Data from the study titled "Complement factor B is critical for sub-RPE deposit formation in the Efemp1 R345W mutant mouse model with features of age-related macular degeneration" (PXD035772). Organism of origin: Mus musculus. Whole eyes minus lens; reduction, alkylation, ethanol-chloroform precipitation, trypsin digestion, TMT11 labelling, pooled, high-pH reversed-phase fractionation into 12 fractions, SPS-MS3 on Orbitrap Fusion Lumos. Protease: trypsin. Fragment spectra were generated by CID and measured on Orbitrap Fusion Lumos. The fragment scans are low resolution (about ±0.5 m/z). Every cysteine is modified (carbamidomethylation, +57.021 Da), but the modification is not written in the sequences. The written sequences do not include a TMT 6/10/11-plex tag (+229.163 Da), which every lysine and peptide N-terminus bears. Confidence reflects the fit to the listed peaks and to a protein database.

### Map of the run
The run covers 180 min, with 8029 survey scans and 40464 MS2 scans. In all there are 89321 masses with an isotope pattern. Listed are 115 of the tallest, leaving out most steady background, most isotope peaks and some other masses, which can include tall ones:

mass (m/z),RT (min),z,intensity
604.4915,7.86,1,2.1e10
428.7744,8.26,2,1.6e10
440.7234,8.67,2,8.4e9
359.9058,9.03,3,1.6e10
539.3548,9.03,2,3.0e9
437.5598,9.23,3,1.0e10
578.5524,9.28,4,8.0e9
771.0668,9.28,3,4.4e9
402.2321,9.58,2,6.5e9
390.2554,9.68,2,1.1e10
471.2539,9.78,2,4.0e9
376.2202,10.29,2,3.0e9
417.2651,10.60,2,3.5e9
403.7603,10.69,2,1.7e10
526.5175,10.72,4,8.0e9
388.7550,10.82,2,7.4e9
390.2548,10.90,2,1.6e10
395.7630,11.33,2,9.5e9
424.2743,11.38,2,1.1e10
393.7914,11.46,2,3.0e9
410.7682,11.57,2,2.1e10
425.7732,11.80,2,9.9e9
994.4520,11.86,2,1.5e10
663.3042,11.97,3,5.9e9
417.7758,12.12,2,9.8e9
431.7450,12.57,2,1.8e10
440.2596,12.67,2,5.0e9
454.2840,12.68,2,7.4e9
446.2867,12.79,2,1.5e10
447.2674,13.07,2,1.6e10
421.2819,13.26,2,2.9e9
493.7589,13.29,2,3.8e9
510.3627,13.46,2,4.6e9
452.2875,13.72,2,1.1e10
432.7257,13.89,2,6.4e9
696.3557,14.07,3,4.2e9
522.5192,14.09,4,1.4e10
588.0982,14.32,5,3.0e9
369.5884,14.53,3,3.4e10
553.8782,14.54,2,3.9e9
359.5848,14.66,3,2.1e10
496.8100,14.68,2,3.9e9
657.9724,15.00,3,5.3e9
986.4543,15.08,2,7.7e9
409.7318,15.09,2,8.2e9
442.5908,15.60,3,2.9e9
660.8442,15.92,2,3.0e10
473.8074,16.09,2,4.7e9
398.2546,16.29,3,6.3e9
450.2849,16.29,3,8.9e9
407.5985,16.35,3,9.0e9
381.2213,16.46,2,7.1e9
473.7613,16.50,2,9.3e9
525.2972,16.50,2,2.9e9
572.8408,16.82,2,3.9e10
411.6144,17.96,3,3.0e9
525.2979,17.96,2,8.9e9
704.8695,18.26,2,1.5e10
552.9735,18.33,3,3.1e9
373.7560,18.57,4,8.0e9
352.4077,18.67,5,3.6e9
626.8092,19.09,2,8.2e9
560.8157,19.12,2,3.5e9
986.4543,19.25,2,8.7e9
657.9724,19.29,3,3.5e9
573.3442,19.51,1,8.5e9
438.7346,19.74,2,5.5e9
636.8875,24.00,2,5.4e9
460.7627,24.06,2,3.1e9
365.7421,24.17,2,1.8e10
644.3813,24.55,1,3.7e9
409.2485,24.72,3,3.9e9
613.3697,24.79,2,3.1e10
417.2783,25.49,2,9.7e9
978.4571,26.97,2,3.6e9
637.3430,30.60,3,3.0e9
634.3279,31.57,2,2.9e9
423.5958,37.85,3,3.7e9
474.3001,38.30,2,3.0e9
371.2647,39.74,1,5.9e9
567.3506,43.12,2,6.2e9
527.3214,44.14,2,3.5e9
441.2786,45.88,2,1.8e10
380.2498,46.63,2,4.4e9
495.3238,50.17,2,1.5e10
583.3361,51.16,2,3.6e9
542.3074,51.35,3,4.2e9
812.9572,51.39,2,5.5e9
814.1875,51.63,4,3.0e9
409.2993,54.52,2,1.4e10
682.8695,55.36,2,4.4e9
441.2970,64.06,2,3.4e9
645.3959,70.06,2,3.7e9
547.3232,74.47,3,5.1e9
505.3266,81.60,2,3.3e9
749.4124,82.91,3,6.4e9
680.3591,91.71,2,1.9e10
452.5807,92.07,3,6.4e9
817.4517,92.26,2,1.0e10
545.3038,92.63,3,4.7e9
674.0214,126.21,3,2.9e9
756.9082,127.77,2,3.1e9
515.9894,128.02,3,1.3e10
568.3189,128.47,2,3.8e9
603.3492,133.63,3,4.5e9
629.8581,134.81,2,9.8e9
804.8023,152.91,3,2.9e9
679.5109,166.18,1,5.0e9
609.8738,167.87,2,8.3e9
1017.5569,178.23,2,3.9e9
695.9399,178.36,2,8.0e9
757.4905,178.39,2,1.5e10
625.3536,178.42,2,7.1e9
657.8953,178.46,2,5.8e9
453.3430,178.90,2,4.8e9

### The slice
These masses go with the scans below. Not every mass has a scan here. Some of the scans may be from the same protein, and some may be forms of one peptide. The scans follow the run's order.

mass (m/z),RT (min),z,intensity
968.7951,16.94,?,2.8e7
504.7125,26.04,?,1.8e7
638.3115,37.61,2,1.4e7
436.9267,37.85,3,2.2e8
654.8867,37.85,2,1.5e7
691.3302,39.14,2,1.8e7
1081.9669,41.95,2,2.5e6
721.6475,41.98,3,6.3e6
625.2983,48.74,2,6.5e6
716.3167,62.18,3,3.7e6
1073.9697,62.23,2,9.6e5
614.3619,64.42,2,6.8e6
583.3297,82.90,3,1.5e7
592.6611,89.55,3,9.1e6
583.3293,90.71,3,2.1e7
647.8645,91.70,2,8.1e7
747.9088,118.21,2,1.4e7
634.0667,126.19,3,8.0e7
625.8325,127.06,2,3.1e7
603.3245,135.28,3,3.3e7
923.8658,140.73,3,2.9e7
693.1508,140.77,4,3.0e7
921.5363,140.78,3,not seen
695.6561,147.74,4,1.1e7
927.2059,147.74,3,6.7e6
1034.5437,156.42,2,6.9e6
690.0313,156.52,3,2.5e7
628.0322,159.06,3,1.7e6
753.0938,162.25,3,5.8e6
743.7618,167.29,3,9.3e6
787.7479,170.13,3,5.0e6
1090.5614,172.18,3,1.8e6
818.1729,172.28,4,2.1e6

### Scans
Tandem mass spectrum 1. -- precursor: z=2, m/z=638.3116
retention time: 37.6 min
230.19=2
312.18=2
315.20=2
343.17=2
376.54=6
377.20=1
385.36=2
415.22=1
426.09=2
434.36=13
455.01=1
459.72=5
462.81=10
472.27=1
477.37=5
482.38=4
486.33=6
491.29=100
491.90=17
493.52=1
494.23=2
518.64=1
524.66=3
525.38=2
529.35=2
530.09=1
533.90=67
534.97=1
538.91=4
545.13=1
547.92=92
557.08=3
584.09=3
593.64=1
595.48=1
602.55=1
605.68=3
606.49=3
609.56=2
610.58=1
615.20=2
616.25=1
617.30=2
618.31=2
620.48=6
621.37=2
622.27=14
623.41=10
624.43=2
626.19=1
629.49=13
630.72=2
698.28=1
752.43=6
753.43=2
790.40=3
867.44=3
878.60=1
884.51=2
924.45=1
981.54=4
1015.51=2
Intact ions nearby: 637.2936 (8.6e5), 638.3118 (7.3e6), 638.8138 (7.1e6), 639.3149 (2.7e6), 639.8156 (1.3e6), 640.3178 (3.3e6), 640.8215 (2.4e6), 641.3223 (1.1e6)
Explained peaks:
y7: 790.40
b3 +NAA: 486.33
b4 +H: 623.41
b5 +E: 752.43
b6 +D: 867.44
b6^2: 434.36
b7^2 +G: 462.81
b8 +G: 981.54
b8^2: 491.29
b9^2 +I: 547.92
p-18^2: 629.49
b4 13C: 624.43
b5 13C: 753.43
Interpretation: NAAHEDGGIY (confidence 99%)
Protein: Titin (Ttn, A2ASS6)

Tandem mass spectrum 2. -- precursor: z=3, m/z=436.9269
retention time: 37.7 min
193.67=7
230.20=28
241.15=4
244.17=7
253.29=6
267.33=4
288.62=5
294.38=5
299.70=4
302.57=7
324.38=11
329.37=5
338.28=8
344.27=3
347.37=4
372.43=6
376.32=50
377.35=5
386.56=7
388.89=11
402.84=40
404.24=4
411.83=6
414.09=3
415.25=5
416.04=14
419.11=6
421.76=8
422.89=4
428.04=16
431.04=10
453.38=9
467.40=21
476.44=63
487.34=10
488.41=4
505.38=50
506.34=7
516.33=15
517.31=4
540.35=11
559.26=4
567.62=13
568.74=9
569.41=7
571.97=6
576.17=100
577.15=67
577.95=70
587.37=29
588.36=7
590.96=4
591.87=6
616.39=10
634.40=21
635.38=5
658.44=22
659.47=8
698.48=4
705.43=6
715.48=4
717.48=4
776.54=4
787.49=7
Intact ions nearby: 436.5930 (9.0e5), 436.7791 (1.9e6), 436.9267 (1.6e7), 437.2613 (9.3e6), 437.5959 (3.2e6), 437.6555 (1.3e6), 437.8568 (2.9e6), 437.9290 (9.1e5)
Explained peaks:
y1 +K: 376.32
y2 +E: 505.38
y3 +E: 634.40
y4 +A: 705.43
y5 +A: 776.54
y5^2: 388.89
b4^2: 338.28
b5^2 +E: 402.84
b6^2 +E: 467.40
y2-18: 487.34
y3-18: 616.39
y6-18^2: 453.38
b2-17: 516.33
b3-17: 587.37
a3: 576.17
p-18^3: 431.04
y1 13C: 377.35
y2 13C: 506.34
b2-17 13C: 517.31
b3-17 13C: 588.36
y3 13C: 635.38
Interpretation: RFAAEEK (confidence 99%)
Protein: Titin (Ttn, A2ASS6)

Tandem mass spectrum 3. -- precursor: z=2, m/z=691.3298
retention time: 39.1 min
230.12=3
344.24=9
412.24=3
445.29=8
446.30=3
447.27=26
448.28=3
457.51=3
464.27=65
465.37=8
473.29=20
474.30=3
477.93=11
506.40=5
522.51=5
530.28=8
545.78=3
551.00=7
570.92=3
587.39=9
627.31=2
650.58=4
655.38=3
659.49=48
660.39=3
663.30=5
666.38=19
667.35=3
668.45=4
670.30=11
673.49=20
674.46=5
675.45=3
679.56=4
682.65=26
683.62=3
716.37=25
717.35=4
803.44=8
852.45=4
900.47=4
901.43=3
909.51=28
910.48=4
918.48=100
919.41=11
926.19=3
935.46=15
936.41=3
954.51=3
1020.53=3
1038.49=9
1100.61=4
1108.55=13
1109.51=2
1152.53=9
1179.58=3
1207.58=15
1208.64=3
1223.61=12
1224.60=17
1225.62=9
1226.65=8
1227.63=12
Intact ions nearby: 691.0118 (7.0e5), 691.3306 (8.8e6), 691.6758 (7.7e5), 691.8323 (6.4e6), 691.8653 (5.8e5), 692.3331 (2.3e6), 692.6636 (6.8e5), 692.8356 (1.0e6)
Explained peaks:
y3 +W[+3.9949]VR: 464.27
y5 +SD: 666.38
y7 +GE: 852.45
y8 +G: 909.51
y9 +E: 1038.49
b1 +N: 344.24
b2 +E: 473.29
b3 +G: 530.28
b4 +G: 587.39
b5 +E: 716.37
b6 +S: 803.44
b7 +D: 918.48
b8 +W[+3.9949]: 1108.55
b9 +V: 1207.58
y3-17: 447.27
y9-18: 1020.53
b7-18: 900.47
a2: 445.29
a9: 1179.58
p-18^2: 682.65
y3-17 13C: 448.28
y3 13C: 465.37
b2 13C: 474.30
y5 13C: 667.35
b5 13C: 717.35
y8 13C: 910.48
b7 13C: 919.41
b8 13C: 1109.51
b9 13C: 1208.64
Interpretation: NEGGESDW[+3.9949]VR (confidence 90%)
Protein: Titin (Ttn, A2ASS6)

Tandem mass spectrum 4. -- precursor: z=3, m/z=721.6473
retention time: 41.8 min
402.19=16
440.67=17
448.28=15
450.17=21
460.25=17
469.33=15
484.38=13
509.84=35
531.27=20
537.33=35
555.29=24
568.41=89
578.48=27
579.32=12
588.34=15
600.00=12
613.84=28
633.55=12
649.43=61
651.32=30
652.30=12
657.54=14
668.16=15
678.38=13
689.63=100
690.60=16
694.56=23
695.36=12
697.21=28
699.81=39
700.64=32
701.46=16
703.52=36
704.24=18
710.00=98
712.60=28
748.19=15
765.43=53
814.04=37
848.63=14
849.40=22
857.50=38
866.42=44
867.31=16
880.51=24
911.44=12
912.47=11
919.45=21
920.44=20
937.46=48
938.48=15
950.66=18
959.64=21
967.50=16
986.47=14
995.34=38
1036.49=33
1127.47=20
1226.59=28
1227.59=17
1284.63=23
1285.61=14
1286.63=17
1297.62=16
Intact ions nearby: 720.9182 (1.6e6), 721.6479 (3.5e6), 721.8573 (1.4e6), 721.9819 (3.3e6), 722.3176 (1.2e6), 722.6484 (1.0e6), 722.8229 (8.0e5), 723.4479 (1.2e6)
Explained peaks:
y4: 450.17
y5 +S: 537.33
y6 +N: 651.32
y7 +N: 765.43
y8 +T: 866.42
y9 +A: 937.46
y9^2: 469.33
y10 +V: 1036.49
b2 +GD: 402.19
b3 +E: 531.27
b4 +G: 588.34
b6 +EY: 880.51
b7 +S: 967.50
b8 +C: 1127.47
b9 +V: 1226.59
b9^2: 613.84
b10 +A: 1297.62
b10^2: 649.43
b11^2 +T: 699.81
b13^2 +NN: 814.04
b14^2 +S: 857.50
b16^2 +GM[+15.9949]: 959.64
b17^2 +A: 995.34
y8-17: 849.40
y9-18: 919.45
b14-18^2: 848.63
b16-18^2: 950.66
y6 13C: 652.30
y8 13C: 867.31
y9 13C: 938.48
b9 13C: 1227.59
Interpretation: GDEGEYSCVATNNSGM[+15.9949]AR (confidence 99%)
Protein: a variant or close relative of Titin (Ttn, A2ASS6)

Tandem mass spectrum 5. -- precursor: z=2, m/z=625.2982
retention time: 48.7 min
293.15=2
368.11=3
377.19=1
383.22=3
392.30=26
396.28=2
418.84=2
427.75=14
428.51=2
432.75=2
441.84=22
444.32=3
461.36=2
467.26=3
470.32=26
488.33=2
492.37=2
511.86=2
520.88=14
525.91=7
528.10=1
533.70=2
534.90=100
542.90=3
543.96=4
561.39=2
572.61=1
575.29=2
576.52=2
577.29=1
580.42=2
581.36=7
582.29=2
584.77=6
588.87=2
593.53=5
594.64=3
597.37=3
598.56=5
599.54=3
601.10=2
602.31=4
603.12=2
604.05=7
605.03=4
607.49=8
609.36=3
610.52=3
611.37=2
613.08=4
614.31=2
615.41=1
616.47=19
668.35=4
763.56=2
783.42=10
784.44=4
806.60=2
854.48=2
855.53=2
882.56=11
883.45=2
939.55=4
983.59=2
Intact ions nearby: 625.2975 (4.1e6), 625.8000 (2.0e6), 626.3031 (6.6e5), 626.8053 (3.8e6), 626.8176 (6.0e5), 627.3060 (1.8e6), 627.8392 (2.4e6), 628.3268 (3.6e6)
Explained peaks:
y3 +GEY: 368.11
y4 +V: 467.26
b2 +VD: 444.32
b3 +H: 581.36
b4 +S: 668.35
b5 +D: 783.42
b5^2: 392.30
b6 +V: 882.56
b6^2: 441.84
b7 +G: 939.55
b7^2: 470.32
b8^2 +E: 534.90
y2-18: 293.15
a6: 854.48
p-18^2: 616.47
b5 13C: 784.44
b6 13C: 883.45
Interpretation: VDHSDVGEY (confidence 99%)
Protein: Titin (Ttn, A2ASS6)

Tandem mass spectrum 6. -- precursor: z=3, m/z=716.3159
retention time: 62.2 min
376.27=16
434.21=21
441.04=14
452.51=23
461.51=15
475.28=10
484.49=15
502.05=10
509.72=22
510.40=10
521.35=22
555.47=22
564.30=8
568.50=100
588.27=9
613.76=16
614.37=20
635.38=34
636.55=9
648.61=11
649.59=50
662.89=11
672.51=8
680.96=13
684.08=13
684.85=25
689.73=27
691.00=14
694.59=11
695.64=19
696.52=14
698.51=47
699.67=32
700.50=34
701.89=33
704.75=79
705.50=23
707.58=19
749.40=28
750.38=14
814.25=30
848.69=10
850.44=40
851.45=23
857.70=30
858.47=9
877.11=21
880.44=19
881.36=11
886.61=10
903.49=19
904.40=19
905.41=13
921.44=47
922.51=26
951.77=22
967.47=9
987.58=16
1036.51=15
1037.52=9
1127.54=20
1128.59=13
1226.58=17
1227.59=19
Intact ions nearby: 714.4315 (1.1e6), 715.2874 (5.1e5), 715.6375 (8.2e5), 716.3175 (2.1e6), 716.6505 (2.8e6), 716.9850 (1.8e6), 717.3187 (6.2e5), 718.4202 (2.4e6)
Compared with scan 4, the neutral mass is about 15.99 Da lighter. Shared peaks include that scan's b6, b7, b8, b9, b9^2, b10^2, b13^2 and b14^2. Shifted by that mass: scan 4's y4 to 434.21, y5 to 521.35, y6 to 635.38, y7 to 749.40, y8 to 850.44.
Explained peaks:
y4: 434.21
y5 +S: 521.35
y6 +N: 635.38
y7 +N: 749.40
y8 +T: 850.44
y9 +A: 921.44
y9^2: 461.51
b4: 588.27
b6 +EY: 880.44
b7 +S: 967.47
b8 +C: 1127.54
b9 +V: 1226.58
b9^2: 613.76
b10^2 +A: 649.59
b13^2 +TNN: 814.25
b14^2 +S: 857.70
y9-17: 904.40
b11-18^2: 691.00
b15-18^2: 877.11
y6 13C: 636.55
y7 13C: 750.38
y8 13C: 851.45
b6 13C: 881.36
y9-17 13C: 905.41
y9 13C: 922.51
b8 13C: 1128.59
Interpretation: GDEGEYSCVATNNSGMAR (confidence 99%)
Protein: a variant or close relative of Titin (Ttn, A2ASS6)

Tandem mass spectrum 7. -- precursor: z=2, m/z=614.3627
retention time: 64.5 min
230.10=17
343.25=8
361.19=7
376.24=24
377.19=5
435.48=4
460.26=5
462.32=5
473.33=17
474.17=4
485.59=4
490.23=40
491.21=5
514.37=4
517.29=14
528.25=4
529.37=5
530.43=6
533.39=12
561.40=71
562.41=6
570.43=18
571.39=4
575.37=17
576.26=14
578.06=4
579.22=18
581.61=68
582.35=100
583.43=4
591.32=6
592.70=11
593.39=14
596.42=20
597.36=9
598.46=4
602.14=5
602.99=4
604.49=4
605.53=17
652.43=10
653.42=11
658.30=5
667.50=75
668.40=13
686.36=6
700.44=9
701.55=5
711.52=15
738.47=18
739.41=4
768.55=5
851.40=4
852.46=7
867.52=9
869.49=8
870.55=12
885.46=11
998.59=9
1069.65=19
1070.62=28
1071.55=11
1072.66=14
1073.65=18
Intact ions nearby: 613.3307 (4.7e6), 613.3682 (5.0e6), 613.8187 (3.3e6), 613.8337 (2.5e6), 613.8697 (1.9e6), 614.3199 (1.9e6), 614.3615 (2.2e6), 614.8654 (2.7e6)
Explained peaks:
y1 +K: 376.24
y2 +P: 473.33
y3 +P: 570.43
y4 +P: 667.50
y5 +A: 738.47
y6 +E: 867.52
b1 +M: 361.19
b2 +E: 490.23
b3 +A: 561.40
b4 +P: 658.30
b6 +PP: 852.46
a2: 462.32
a3: 533.39
p-18^2: 605.53
y1 13C: 377.19
y2 13C: 474.17
b2 13C: 491.21
b3 13C: 562.41
y3 13C: 571.39
y4 13C: 668.40
y5 13C: 739.41
Interpretation: MEAPPPK (confidence 99%)
Protein: Titin (Ttn, A2ASS6)

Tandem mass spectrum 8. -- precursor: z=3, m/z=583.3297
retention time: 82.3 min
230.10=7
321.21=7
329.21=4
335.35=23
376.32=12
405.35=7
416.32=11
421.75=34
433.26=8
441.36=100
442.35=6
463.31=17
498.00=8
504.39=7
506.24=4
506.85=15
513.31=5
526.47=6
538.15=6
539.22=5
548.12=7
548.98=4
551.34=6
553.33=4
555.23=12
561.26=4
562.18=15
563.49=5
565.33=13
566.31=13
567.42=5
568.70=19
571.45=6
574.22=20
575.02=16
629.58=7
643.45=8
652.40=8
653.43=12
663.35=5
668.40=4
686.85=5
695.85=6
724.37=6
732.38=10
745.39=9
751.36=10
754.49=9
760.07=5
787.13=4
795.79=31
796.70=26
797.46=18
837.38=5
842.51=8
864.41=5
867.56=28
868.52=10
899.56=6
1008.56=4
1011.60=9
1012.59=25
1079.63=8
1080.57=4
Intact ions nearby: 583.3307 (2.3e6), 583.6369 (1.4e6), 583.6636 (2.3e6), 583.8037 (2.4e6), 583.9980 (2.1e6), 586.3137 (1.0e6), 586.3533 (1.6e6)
Explained peaks:
y1 +K: 376.32
y2 +S: 463.31
y3 +W[+3.9949]: 653.43
y4 +T: 754.49
y5 +I: 867.56
y7 +PD: 1079.63
b4^2: 335.35
b6^2 +PD: 441.36
b7^2 +I: 498.00
b9^2 +TW[+3.9949]: 643.45
b10^2 +S: 686.85
b4-17: 652.40
y5 13C: 868.52
y7 13C: 1080.57
Interpretation: GRPEPDITW[+3.9949]SK (confidence 90%)
Protein: Titin (Ttn, A2ASS6)

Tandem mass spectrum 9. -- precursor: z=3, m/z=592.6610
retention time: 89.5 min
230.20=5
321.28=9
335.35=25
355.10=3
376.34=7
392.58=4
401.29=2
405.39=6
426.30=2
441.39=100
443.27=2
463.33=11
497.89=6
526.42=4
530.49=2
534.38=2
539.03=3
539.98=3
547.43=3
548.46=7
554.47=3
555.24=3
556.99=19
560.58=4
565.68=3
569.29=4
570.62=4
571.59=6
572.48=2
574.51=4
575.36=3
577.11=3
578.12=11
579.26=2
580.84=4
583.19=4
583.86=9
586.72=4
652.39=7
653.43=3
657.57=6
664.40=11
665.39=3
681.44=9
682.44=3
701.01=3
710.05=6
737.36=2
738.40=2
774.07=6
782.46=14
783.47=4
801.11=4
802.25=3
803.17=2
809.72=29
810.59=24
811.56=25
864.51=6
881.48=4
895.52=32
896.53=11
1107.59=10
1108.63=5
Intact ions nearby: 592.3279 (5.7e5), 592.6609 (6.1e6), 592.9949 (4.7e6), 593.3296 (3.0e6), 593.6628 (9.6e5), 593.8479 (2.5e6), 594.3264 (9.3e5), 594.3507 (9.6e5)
Relative to scan 8, the neutral mass is about 27.99 Da heavier. The peaks in common include scan 8's b4^2, b6^2, y1 and y2. Shifted by that mass, divided by the ion's charge: scan 8's b10^2 to 701.01, y3 to 681.44, y4 to 782.46, y5 to 895.52, y7 to 1107.59.
Explained peaks:
y1 +K: 376.34
y2 +S: 463.33
y3 +W[+31.9898]: 681.44
y4 +T: 782.46
y5 +I: 895.52
y7 +PD: 1107.59
y7^2: 554.47
b2 +GR: 443.27
b4^2 +PE: 335.35
b6 +PD: 881.48
b6^2: 441.39
b8^2 +IT: 548.46
b10^2 +W[+31.9898]S: 701.01
y3-17: 664.40
b2-17: 426.30
b4-17: 652.39
b6-17: 864.51
b4-17 13C: 653.43
y3-17 13C: 665.39
y3 13C: 682.44
y4 13C: 783.47
y5 13C: 896.53
y7 13C: 1108.63
Interpretation: GRPEPDITW[+31.9898]SK (confidence 90%)
Protein: Titin (Ttn, A2ASS6)

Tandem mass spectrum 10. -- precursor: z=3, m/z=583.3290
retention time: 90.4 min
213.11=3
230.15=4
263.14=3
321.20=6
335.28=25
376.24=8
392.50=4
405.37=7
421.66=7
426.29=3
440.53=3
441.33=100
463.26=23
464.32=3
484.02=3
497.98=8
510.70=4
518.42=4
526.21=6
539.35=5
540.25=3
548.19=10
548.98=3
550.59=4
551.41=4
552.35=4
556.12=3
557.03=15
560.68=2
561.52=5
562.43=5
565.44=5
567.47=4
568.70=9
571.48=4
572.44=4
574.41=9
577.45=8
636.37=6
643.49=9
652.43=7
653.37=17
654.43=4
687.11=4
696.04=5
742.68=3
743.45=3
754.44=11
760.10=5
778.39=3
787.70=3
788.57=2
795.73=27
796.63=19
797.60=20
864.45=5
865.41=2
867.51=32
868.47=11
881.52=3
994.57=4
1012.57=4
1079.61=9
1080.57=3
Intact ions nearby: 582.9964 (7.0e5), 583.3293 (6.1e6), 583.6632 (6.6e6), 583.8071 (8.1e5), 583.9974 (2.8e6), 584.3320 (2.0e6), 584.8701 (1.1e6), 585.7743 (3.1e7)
Same precursor as scan 8, but 8 min later. The peaks in common include that scan's b7^2, b9^2, y1, y2, y3, y4, y5 and y7.
Explained peaks:
y1 +K: 376.24
y2 +S: 463.26
y3 +W[+3.9949]: 653.37
y4 +T: 754.44
y5 +I: 867.51
y7 +PD: 1079.61
b4^2: 335.28
b6 +PD: 881.52
b6^2: 441.33
b7 +I: 994.57
b7^2: 497.98
b8^2 +T: 548.19
b9^2 +W[+3.9949]: 643.49
y3-17: 636.37
b2-17: 426.29
b6-17: 864.45
y2 13C: 464.32
y3 13C: 654.43
b6-17 13C: 865.41
y5 13C: 868.47
y7 13C: 1080.57
Interpretation: GRPEPDITW[+3.9949]SK (confidence 90%)
Protein: Titin (Ttn, A2ASS6)

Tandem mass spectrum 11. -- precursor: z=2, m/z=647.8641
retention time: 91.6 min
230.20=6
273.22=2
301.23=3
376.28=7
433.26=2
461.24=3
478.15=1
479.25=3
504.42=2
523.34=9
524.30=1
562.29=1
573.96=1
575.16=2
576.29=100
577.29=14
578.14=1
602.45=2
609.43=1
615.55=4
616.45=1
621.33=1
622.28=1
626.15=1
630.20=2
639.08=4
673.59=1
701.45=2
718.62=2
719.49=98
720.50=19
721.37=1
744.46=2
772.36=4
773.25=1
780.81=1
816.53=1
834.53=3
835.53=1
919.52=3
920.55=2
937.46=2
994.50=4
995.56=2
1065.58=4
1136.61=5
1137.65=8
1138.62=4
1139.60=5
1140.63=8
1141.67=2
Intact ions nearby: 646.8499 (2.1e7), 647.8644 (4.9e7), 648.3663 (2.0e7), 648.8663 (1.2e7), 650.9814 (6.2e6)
Explained peaks:
y1 +K: 376.28
y2 +F: 523.34
y4 +PV: 719.49
y5 +D: 834.53
y6 +C: 994.50
b1 +A: 301.23
b2 +C: 461.24
b3 +D: 576.29
b5 +PV: 772.36
b6 +F: 919.52
a2: 433.26
p-18^2: 639.08
y2 13C: 524.30
b3 13C: 577.29
y4 13C: 720.50
b5 13C: 773.25
y5 13C: 835.53
b6 13C: 920.55
y6 13C: 995.56
Interpretation: ACDPVFK (confidence 99%)
Protein: Titin (Ttn, A2ASS6)

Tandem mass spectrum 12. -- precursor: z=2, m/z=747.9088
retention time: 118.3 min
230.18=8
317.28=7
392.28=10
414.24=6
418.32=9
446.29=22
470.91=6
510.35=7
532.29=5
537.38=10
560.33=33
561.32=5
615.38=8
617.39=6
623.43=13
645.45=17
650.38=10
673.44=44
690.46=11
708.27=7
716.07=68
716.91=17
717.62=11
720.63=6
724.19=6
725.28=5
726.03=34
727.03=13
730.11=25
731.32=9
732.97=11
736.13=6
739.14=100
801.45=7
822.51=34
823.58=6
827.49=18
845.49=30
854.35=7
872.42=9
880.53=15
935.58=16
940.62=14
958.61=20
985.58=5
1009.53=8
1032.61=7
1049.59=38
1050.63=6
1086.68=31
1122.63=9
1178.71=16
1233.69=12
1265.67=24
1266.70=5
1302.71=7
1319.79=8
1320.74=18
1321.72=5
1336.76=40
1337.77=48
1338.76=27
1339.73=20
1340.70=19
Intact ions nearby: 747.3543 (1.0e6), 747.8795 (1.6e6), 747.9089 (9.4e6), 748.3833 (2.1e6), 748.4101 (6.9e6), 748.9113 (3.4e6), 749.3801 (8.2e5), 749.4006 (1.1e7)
Explained peaks:
y4: 537.38
y5 +L: 650.38
y7 +AT: 822.51
y8 +I: 935.58
y9 +N: 1049.59
y10 +E: 1178.71
b1 +S: 317.28
b2 +E: 446.29
b3 +N: 560.33
b4 +I: 673.44
b6 +AT: 845.49
b7 +L: 958.61
b8 +Q: 1086.68
b9 +F: 1233.69
b10 +S: 1320.74
y3-17: 392.28
y9-17: 1032.61
b6-18: 827.49
b7-18: 940.62
b10-18: 1302.71
a2: 418.32
a3: 532.29
a4: 645.45
p-18^2: 739.14
b3 13C: 561.32
y7 13C: 823.58
y9 13C: 1050.63
b10 13C: 1321.72
Interpretation: SENIATLQFSR (confidence 99%)
Protein: Titin (Ttn, A2ASS6)

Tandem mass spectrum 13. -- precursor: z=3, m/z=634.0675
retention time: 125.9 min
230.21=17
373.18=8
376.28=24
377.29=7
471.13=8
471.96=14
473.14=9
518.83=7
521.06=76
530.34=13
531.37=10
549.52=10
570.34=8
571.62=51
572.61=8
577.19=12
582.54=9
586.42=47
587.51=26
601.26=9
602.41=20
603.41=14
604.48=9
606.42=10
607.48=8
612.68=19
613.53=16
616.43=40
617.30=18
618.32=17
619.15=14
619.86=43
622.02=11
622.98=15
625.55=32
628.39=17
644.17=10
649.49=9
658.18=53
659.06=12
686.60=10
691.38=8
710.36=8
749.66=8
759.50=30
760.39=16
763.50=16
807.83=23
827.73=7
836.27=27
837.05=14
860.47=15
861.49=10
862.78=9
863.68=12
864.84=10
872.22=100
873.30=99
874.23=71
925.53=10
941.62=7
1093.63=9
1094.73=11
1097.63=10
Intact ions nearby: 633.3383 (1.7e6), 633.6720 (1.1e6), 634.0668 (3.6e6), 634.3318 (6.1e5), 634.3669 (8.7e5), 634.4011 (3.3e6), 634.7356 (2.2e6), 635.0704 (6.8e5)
Explained peaks:
y1 +K: 376.28
y3 +PI: 586.42
y5^2 +PK: 521.06
y6^2 +T: 571.62
y10^2: 807.83
b5: 759.50
b6 +T: 860.47
b8^2 +PK: 658.18
a4: 602.41
p-18^3: 628.39
y1 13C: 377.29
b5 13C: 760.39
b6 13C: 861.49
Interpretation: GPFVETPKPIK (confidence 85%)
Protein: Titin (Ttn, A2ASS6)

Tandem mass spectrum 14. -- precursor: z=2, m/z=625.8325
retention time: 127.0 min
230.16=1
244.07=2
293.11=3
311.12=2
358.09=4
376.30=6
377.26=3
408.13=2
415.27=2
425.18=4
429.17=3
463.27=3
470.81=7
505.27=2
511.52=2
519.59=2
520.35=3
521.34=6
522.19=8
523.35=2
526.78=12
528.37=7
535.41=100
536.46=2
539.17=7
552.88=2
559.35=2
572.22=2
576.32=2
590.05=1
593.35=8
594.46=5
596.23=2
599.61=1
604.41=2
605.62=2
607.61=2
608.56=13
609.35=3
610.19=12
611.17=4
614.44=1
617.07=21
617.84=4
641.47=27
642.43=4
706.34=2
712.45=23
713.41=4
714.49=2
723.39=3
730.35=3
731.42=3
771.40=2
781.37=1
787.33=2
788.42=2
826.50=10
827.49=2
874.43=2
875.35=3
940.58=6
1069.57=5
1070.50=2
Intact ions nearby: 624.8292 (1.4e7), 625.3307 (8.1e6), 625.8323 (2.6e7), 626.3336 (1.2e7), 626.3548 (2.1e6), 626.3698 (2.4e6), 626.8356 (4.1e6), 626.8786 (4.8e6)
Explained peaks:
y3 +NEY: 425.18
y4 +N: 539.17
y5 +A: 610.19
y6 +L: 723.39
b3 +ANL: 528.37
b4 +L: 641.47
b5 +A: 712.45
b6 +N: 826.50
b7 +N: 940.58
b8 +E: 1069.57
y2-18: 293.11
y4-18: 521.34
y4-17: 522.19
p-18^2: 617.07
y4-17 13C: 523.35
y5 13C: 611.17
b4 13C: 642.43
b5 13C: 713.41
b6 13C: 827.49
b8 13C: 1070.50
Interpretation: ANLLANNEY (confidence 99%)
Protein: Titin (Ttn, A2ASS6)

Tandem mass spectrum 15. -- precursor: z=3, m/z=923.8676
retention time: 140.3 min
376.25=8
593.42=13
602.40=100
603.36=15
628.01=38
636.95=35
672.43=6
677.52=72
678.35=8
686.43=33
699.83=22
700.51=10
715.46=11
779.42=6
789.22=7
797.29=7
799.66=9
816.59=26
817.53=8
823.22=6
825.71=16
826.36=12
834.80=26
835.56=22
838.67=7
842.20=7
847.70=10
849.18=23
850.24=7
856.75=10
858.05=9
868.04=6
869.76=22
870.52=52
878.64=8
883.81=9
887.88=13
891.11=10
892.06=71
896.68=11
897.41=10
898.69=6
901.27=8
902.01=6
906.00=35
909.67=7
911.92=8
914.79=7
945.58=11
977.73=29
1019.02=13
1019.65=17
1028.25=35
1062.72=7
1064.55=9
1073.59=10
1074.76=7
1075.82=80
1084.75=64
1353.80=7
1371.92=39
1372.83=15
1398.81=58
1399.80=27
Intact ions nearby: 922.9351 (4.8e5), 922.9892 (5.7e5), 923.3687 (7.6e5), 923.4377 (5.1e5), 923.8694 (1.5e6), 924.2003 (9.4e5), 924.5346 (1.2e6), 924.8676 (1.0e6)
Explained peaks:
y1 +K: 376.25
y3 +PE: 602.40
y4 +I: 715.46
y5 +T: 816.59
y6 +E: 945.58
y7 +Q: 1073.59
y10 +PEV: 1398.81
y10^2: 699.83
b7^2: 593.42
b8^2 +S: 636.95
b9 +V: 1371.92
b9^2: 686.43
b11^2 +PE: 799.66
b12^2 +V: 849.18
b14^2 +QE: 977.73
b15^2 +T: 1028.25
b16^2 +I: 1084.75
b9-18: 1353.80
b9-18^2: 677.52
b15-18^2: 1019.02
b16-18^2: 1075.82
y3 13C: 603.36
y5 13C: 817.53
y7 13C: 1074.76
b9 13C: 1372.83
y10 13C: 1399.80
Interpretation: KPEATTVSVPEVQETIPEK (confidence 99%)
Protein: Titin (Ttn, A2ASS6)

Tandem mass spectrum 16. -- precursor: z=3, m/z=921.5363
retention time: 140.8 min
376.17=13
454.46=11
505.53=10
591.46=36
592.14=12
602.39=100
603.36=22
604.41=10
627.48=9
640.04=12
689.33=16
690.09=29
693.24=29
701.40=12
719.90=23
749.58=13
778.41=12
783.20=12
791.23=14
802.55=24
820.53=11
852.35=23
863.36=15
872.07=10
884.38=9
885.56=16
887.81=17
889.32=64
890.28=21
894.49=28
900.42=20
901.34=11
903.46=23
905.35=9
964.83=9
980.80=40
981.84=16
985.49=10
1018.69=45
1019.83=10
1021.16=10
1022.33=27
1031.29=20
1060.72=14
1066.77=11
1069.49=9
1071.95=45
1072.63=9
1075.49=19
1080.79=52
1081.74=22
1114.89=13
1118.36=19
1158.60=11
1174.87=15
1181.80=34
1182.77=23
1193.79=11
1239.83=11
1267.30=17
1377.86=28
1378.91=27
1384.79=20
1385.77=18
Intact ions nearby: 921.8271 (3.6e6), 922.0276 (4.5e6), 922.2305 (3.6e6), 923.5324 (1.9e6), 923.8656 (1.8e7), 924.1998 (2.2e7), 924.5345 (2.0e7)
Explained peaks:
y1 +K: 376.17
y3 +PE: 602.39
y4 +V: 701.40
y5 +T: 802.55
y8 +VQE: 1158.60
y10 +PE: 1384.79
y10^2: 693.24
y12^2 +PV: 791.23
y14^2 +PV: 889.32
b7: 1181.80
b7^2: 591.46
b8^2 +P: 640.04
b9 +V: 1377.86
b12^2 +PEV: 852.35
b14^2 +QE: 980.80
b15^2 +T: 1031.29
b16^2 +V: 1080.79
b18^2 +PE: 1193.79
y3 13C: 603.36
b7 13C: 1182.77
b9 13C: 1378.91
y10 13C: 1385.77
Interpretation: KPEATPVPVPEVQETVPEK at M+1 (confidence 99%)
Protein: Titin (Ttn, A2ASS6)

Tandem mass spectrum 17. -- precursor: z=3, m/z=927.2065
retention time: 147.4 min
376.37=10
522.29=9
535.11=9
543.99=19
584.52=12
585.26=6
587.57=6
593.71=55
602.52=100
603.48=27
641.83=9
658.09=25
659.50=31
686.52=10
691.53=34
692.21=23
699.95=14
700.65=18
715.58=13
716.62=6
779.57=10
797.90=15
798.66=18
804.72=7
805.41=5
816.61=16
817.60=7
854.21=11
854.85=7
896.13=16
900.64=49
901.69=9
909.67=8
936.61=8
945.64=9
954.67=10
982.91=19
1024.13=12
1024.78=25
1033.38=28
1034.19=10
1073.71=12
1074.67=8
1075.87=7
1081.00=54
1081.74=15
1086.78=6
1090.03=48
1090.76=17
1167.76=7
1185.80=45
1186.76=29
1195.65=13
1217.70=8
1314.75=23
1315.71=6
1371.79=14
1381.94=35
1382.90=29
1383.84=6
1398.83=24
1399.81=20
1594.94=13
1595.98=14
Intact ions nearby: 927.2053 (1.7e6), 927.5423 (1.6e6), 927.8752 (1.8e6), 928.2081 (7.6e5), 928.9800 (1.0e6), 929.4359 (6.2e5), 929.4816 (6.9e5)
Explained peaks:
y1 +K: 376.37
y3 +PE: 602.52
y4 +I: 715.58
y5 +T: 816.61
y6 +E: 945.64
y7 +Q: 1073.71
y10 +PEV: 1398.83
y10^2: 699.95
y12 +PV: 1594.94
y12^2: 797.90
b1 +K: 587.57
b6: 1086.78
b6^2: 543.99
b7 +V: 1185.80
b7^2: 593.71
b9 +PV: 1381.94
b9^2: 691.53
b11^2 +PE: 804.72
b12^2 +V: 854.21
b14^2 +QE: 982.91
b15^2 +T: 1033.38
b16^2 +I: 1090.03
b7-18: 1167.76
b15-18^2: 1024.13
b16-18^2: 1081.00
y3-18 or b7-18^2: 584.52
y3 13C: 603.48
y4 13C: 716.62
y5 13C: 817.60
y7 13C: 1074.67
b7 13C: 1186.76
b9 13C: 1382.90
y10 13C: 1399.81
y12 13C: 1595.98
Interpretation: KPEATTVPVPEVQETIPEK (confidence 99%)
Protein: Titin (Ttn, A2ASS6)

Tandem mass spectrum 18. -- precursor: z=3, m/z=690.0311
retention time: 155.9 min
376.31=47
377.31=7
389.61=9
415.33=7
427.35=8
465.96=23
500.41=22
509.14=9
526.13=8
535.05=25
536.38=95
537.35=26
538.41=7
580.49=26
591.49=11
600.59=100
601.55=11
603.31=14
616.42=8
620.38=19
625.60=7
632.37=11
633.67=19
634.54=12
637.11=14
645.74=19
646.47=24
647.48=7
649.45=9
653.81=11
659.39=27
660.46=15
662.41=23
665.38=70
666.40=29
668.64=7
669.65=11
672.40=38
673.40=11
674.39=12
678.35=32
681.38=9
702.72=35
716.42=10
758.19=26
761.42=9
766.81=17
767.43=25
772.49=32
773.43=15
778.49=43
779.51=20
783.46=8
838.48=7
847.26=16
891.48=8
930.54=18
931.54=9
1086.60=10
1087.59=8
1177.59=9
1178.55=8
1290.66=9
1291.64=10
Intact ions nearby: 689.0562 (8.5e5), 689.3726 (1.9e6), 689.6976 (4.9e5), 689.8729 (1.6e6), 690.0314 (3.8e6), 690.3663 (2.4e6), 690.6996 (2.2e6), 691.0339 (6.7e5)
Explained peaks:
y1 +K: 376.31
y2 +C: 536.38
y3 +E: 665.38
y4 +L: 778.49
y5 +I: 891.48
y8^2 +TSC: 620.38
y12^2: 783.46
b5: 659.39
b6 +L: 772.49
b7^2 +G: 415.33
b8 +T: 930.54
b8^2: 465.96
b10 +SC: 1177.59
b11 +I: 1290.66
b12^2 +L: 702.72
b14^2 +EC: 847.26
y4-17: 761.42
b9-18^2: 500.41
b10-18^2: 580.49
y1 13C: 377.31
y2 13C: 537.35
b5 13C: 660.46
y3 13C: 666.40
b6 13C: 773.43
y4 13C: 779.51
b8 13C: 931.54
b10 13C: 1178.55
Interpretation: DTGGVLGTSCILECK (confidence 99%)
Protein: Titin (Ttn, A2ASS6)

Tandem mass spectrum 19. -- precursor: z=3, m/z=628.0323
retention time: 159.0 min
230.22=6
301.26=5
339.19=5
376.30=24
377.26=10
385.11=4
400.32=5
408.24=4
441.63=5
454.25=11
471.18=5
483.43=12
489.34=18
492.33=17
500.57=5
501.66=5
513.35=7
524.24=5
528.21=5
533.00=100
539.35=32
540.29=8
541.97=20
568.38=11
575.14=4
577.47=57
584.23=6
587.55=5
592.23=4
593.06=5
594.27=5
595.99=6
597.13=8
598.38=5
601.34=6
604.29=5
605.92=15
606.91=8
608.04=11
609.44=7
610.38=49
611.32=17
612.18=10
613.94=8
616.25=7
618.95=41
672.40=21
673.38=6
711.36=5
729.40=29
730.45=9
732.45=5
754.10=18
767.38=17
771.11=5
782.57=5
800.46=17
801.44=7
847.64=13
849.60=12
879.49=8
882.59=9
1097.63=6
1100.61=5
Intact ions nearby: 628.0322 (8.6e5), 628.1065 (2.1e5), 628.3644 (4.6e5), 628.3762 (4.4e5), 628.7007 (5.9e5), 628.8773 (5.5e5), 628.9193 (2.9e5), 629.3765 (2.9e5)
Explained peaks:
y1 +K: 376.30
y2 +Y: 539.35
y3 +W[+3.9949]: 729.40
y4 +A: 800.46
y8^2: 605.92
b2 +VA: 400.32
b5 +GSQ: 672.40
b7 +PI: 882.59
b9^2 +TV: 541.97
b10^2 +A: 577.47
b12^2 +W[+3.9949]Y: 754.10
b8-18^2: 483.43
b9-18^2: 533.00
b10-18^2: 568.38
a1: 301.26
y2 13C: 540.29
b5 13C: 673.38
y3 13C: 730.45
y4 13C: 801.44
Interpretation: VAGSQPITVAW[+3.9949]YK (confidence 90%)
Protein: Titin (Ttn, A2ASS6)

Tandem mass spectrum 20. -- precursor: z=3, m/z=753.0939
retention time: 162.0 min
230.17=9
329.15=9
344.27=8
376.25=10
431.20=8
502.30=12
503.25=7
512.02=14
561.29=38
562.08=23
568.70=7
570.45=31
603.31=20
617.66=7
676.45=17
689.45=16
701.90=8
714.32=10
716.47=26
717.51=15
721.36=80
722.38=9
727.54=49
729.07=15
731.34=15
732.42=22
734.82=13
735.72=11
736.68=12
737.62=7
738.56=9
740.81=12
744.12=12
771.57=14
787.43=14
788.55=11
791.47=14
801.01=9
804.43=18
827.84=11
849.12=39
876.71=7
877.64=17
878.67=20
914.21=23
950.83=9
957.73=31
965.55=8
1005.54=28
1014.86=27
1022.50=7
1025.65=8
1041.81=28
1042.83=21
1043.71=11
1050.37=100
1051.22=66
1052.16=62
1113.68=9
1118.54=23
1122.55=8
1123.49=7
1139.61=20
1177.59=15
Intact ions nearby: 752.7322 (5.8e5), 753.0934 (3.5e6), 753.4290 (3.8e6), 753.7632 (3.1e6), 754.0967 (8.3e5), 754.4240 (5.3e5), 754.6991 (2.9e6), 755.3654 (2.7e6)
Explained peaks:
y1 +K: 376.25
y4 +GGA: 561.29
y5 +D: 676.45
y9: 1139.61
y9^2: 570.45
y12^2 +AW[+31.9898]L: 771.57
y13^2 +L: 827.84
y14^2 +T: 878.67
y15^2 +A: 914.21
y16^2 +S: 957.73
b1 +N: 344.27
b2 +S: 431.20
b3 +A: 502.30
b4 +T: 603.31
b5 +L: 716.47
b6 +A: 787.43
b7 +W[+31.9898]: 1005.54
b8 +L: 1118.54
b12^2: 791.47
b13^2 +D: 849.12
b14^2 +G: 877.64
b5 13C: 717.51
Interpretation: NSATLAW[+31.9898]LPPLRDGGAK (confidence 90%)
Protein: Titin (Ttn, A2ASS6)

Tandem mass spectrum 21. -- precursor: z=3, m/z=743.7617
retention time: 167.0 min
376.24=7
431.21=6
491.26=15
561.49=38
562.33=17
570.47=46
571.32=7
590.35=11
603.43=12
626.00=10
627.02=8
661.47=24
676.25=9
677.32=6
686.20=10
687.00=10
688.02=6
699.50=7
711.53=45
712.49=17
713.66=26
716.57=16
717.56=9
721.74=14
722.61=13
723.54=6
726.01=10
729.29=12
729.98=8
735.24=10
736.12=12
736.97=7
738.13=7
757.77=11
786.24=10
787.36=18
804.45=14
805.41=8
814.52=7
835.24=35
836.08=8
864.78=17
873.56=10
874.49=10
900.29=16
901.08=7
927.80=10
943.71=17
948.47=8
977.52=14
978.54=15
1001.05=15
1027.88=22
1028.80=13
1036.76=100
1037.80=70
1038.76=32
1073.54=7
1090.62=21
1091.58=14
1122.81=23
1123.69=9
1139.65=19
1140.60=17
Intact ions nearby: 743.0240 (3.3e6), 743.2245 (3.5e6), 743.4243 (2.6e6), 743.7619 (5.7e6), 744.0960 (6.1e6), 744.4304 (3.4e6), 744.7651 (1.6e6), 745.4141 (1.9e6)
Compared with scan 20, this peptide measures about 28.00 Da lighter. Shared peaks include scan 20's b4, b5, b6, y1, y4, y5, y9 and y9^2. Moved by the same mass, divided by the ion's charge: that scan's b7 to 977.52, b8 to 1090.62, b13^2 to 835.24, y12^2 to 757.77, y14^2 to 864.78.
Explained peaks:
y1 +K: 376.24
y4 +GGA: 561.49
y5 +D: 676.25
y9: 1139.65
y9^2: 570.47
y12^2 +AW[+3.9949]L: 757.77
y14^2 +TL: 864.78
y15^2 +A: 900.29
y16^2 +S: 943.71
b2 +NS: 431.21
b4 +AT: 603.43
b5 +L: 716.57
b6 +A: 787.36
b7 +W[+3.9949]: 977.52
b8 +L: 1090.62
b13^2: 835.24
b16^2 +GGA: 927.80
b8-17: 1073.54
y4 13C: 562.33
b5 13C: 717.56
b8 13C: 1091.58
y9 13C: 1140.60
Interpretation: NSATLAW[+3.9949]LPPLRDGGAK (confidence 90%)
Protein: Titin (Ttn, A2ASS6)

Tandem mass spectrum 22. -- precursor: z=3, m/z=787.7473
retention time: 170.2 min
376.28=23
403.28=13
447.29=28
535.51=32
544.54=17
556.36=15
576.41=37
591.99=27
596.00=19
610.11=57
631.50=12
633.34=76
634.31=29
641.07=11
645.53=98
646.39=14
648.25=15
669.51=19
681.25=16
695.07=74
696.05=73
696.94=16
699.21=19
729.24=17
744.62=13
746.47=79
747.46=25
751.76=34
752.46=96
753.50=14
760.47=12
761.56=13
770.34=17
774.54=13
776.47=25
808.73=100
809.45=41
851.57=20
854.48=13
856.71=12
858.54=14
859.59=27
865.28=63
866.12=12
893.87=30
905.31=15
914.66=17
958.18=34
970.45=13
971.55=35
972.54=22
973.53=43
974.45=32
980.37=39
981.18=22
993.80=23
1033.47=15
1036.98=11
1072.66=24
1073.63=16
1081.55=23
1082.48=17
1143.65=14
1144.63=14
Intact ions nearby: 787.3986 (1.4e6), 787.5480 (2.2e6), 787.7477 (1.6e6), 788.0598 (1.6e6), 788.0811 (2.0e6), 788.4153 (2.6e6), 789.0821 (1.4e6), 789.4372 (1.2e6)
Explained peaks:
y1 +K: 376.28
y2 +A: 447.29
y3 +E: 576.41
y4 +G: 633.34
y5 +I: 746.47
y6 +I: 859.59
y7 +N: 973.53
y8 +V: 1072.66
y9 +A: 1143.65
y10^2 +H: 641.07
y16^2: 980.37
b8: 1081.55
b9^2 +H: 610.11
b10^2 +A: 645.53
b11^2 +V: 695.07
b12^2 +N: 751.76
b13^2 +I: 808.73
b14^2 +I: 865.28
b15^2 +G: 893.87
b16^2 +E: 958.18
b17^2 +A: 993.80
y4 13C: 634.31
y5 13C: 747.46
y7 13C: 974.45
y8 13C: 1073.63
b8 13C: 1082.48
Interpretation: GDGGEYLCHAVNIIGEAK (confidence 99%)
Protein: a variant or close relative of Titin (Ttn, A2ASS6)

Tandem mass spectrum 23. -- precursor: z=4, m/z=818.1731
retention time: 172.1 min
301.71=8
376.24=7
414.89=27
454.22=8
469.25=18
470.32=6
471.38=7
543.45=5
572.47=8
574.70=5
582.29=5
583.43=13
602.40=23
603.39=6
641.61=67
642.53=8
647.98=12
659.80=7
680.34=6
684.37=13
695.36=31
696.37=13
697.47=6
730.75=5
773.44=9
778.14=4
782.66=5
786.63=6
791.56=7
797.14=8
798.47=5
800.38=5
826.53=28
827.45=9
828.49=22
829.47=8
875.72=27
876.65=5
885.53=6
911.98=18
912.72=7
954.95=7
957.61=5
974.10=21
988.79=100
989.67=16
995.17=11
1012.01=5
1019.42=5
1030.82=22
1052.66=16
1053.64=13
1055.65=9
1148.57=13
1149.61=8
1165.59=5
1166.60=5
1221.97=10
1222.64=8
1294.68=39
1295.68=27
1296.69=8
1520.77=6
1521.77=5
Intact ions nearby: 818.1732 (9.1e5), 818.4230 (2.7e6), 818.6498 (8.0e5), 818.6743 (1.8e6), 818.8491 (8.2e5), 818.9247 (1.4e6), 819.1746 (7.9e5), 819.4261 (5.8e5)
Explained peaks:
y1 +K: 376.24
y3 +PE: 602.40
y3^2: 301.71
y5 +PE: 828.49
y5^2: 414.89
y6 +E: 957.61
y7^2 +Q: 543.45
y9^2 +PV: 641.61
y13^2: 875.72
y15^2 +PE: 988.79
y19^2: 1222.64
b2 +IQ: 471.38
b4 +PE: 697.47
b5 +E: 826.53
b7 +PE: 1052.66
b8^2 +L: 583.43
b9 +E: 1294.68
b9^2: 647.98
b11 +PE: 1520.77
b15^2: 995.17
b19^2: 1221.97
y8-18: 1166.60
b2-17: 454.22
b4-17: 680.34
b12-18^2: 800.38
a5: 798.47
y3 13C: 603.39
b5 13C: 827.45
y5 13C: 829.47
b7 13C: 1053.64
b9 13C: 1295.68
b11 13C: 1521.77
Interpretation: IQPEEPELEPEPEEIPVQEPEPEK (confidence 99%)
Protein: Titin (Ttn, A2ASS6)

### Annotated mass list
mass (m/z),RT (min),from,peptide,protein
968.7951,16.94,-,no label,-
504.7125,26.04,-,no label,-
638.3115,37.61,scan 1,NAAHEDGGIY,Ttn
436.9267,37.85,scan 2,RFAAEEK,Ttn
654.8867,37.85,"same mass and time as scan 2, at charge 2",RFAAEEK,Ttn
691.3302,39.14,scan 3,NEGGESDW[+3.9949]VR,Ttn
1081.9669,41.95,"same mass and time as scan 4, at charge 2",GDEGEYSCVATNNSGM[+15.9949]AR,a variant or close relative of Ttn
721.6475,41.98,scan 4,GDEGEYSCVATNNSGM[+15.9949]AR,a variant or close relative of Ttn
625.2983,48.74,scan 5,VDHSDVGEY,Ttn
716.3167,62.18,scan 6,GDEGEYSCVATNNSGMAR,a variant or close relative of Ttn
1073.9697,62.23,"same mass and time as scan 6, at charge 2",GDEGEYSCVATNNSGMAR,a variant or close relative of Ttn
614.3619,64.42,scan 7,MEAPPPK,Ttn
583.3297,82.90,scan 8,GRPEPDITW[+3.9949]SK,Ttn
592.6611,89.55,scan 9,GRPEPDITW[+31.9898]SK,Ttn
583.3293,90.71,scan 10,GRPEPDITW[+3.9949]SK,Ttn
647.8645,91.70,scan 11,ACDPVFK,Ttn
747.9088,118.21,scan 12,SENIATLQFSR,Ttn
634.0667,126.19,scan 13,GPFVETPKPIK,Ttn
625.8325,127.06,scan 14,ANLLANNEY,Ttn
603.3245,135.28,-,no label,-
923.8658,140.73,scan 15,KPEATTVSVPEVQETIPEK,Ttn
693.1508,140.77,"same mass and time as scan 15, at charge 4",KPEATTVSVPEVQETIPEK,Ttn
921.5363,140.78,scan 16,KPEATPVPVPEVQETVPEK at M+1,Ttn
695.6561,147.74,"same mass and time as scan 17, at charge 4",KPEATTVPVPEVQETIPEK,Ttn
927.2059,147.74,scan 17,KPEATTVPVPEVQETIPEK,Ttn
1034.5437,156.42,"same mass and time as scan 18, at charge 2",DTGGVLGTSCILECK,Ttn
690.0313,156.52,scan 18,DTGGVLGTSCILECK,Ttn
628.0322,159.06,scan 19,VAGSQPITVAW[+3.9949]YK,Ttn
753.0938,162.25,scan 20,NSATLAW[+31.9898]LPPLRDGGAK,Ttn
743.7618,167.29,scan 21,NSATLAW[+3.9949]LPPLRDGGAK,Ttn
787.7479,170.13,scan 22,GDGGEYLCHAVNIIGEAK,a variant or close relative of Ttn
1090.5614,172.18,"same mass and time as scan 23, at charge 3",IQPEEPELEPEPEEIPVQEPEPEK,Ttn
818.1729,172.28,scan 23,IQPEEPELEPEPEEIPVQEPEPEK,Ttn

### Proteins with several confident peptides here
- Scans 1, 2, 3, 4, 5, 6, 7, 8, 9, 10, 11, 12, 13, 14, 15, 16, 17, 18, 19, 20, 21, 22 and 23: 19 peptides of Titin (Ttn, A2ASS6) or of its close relatives.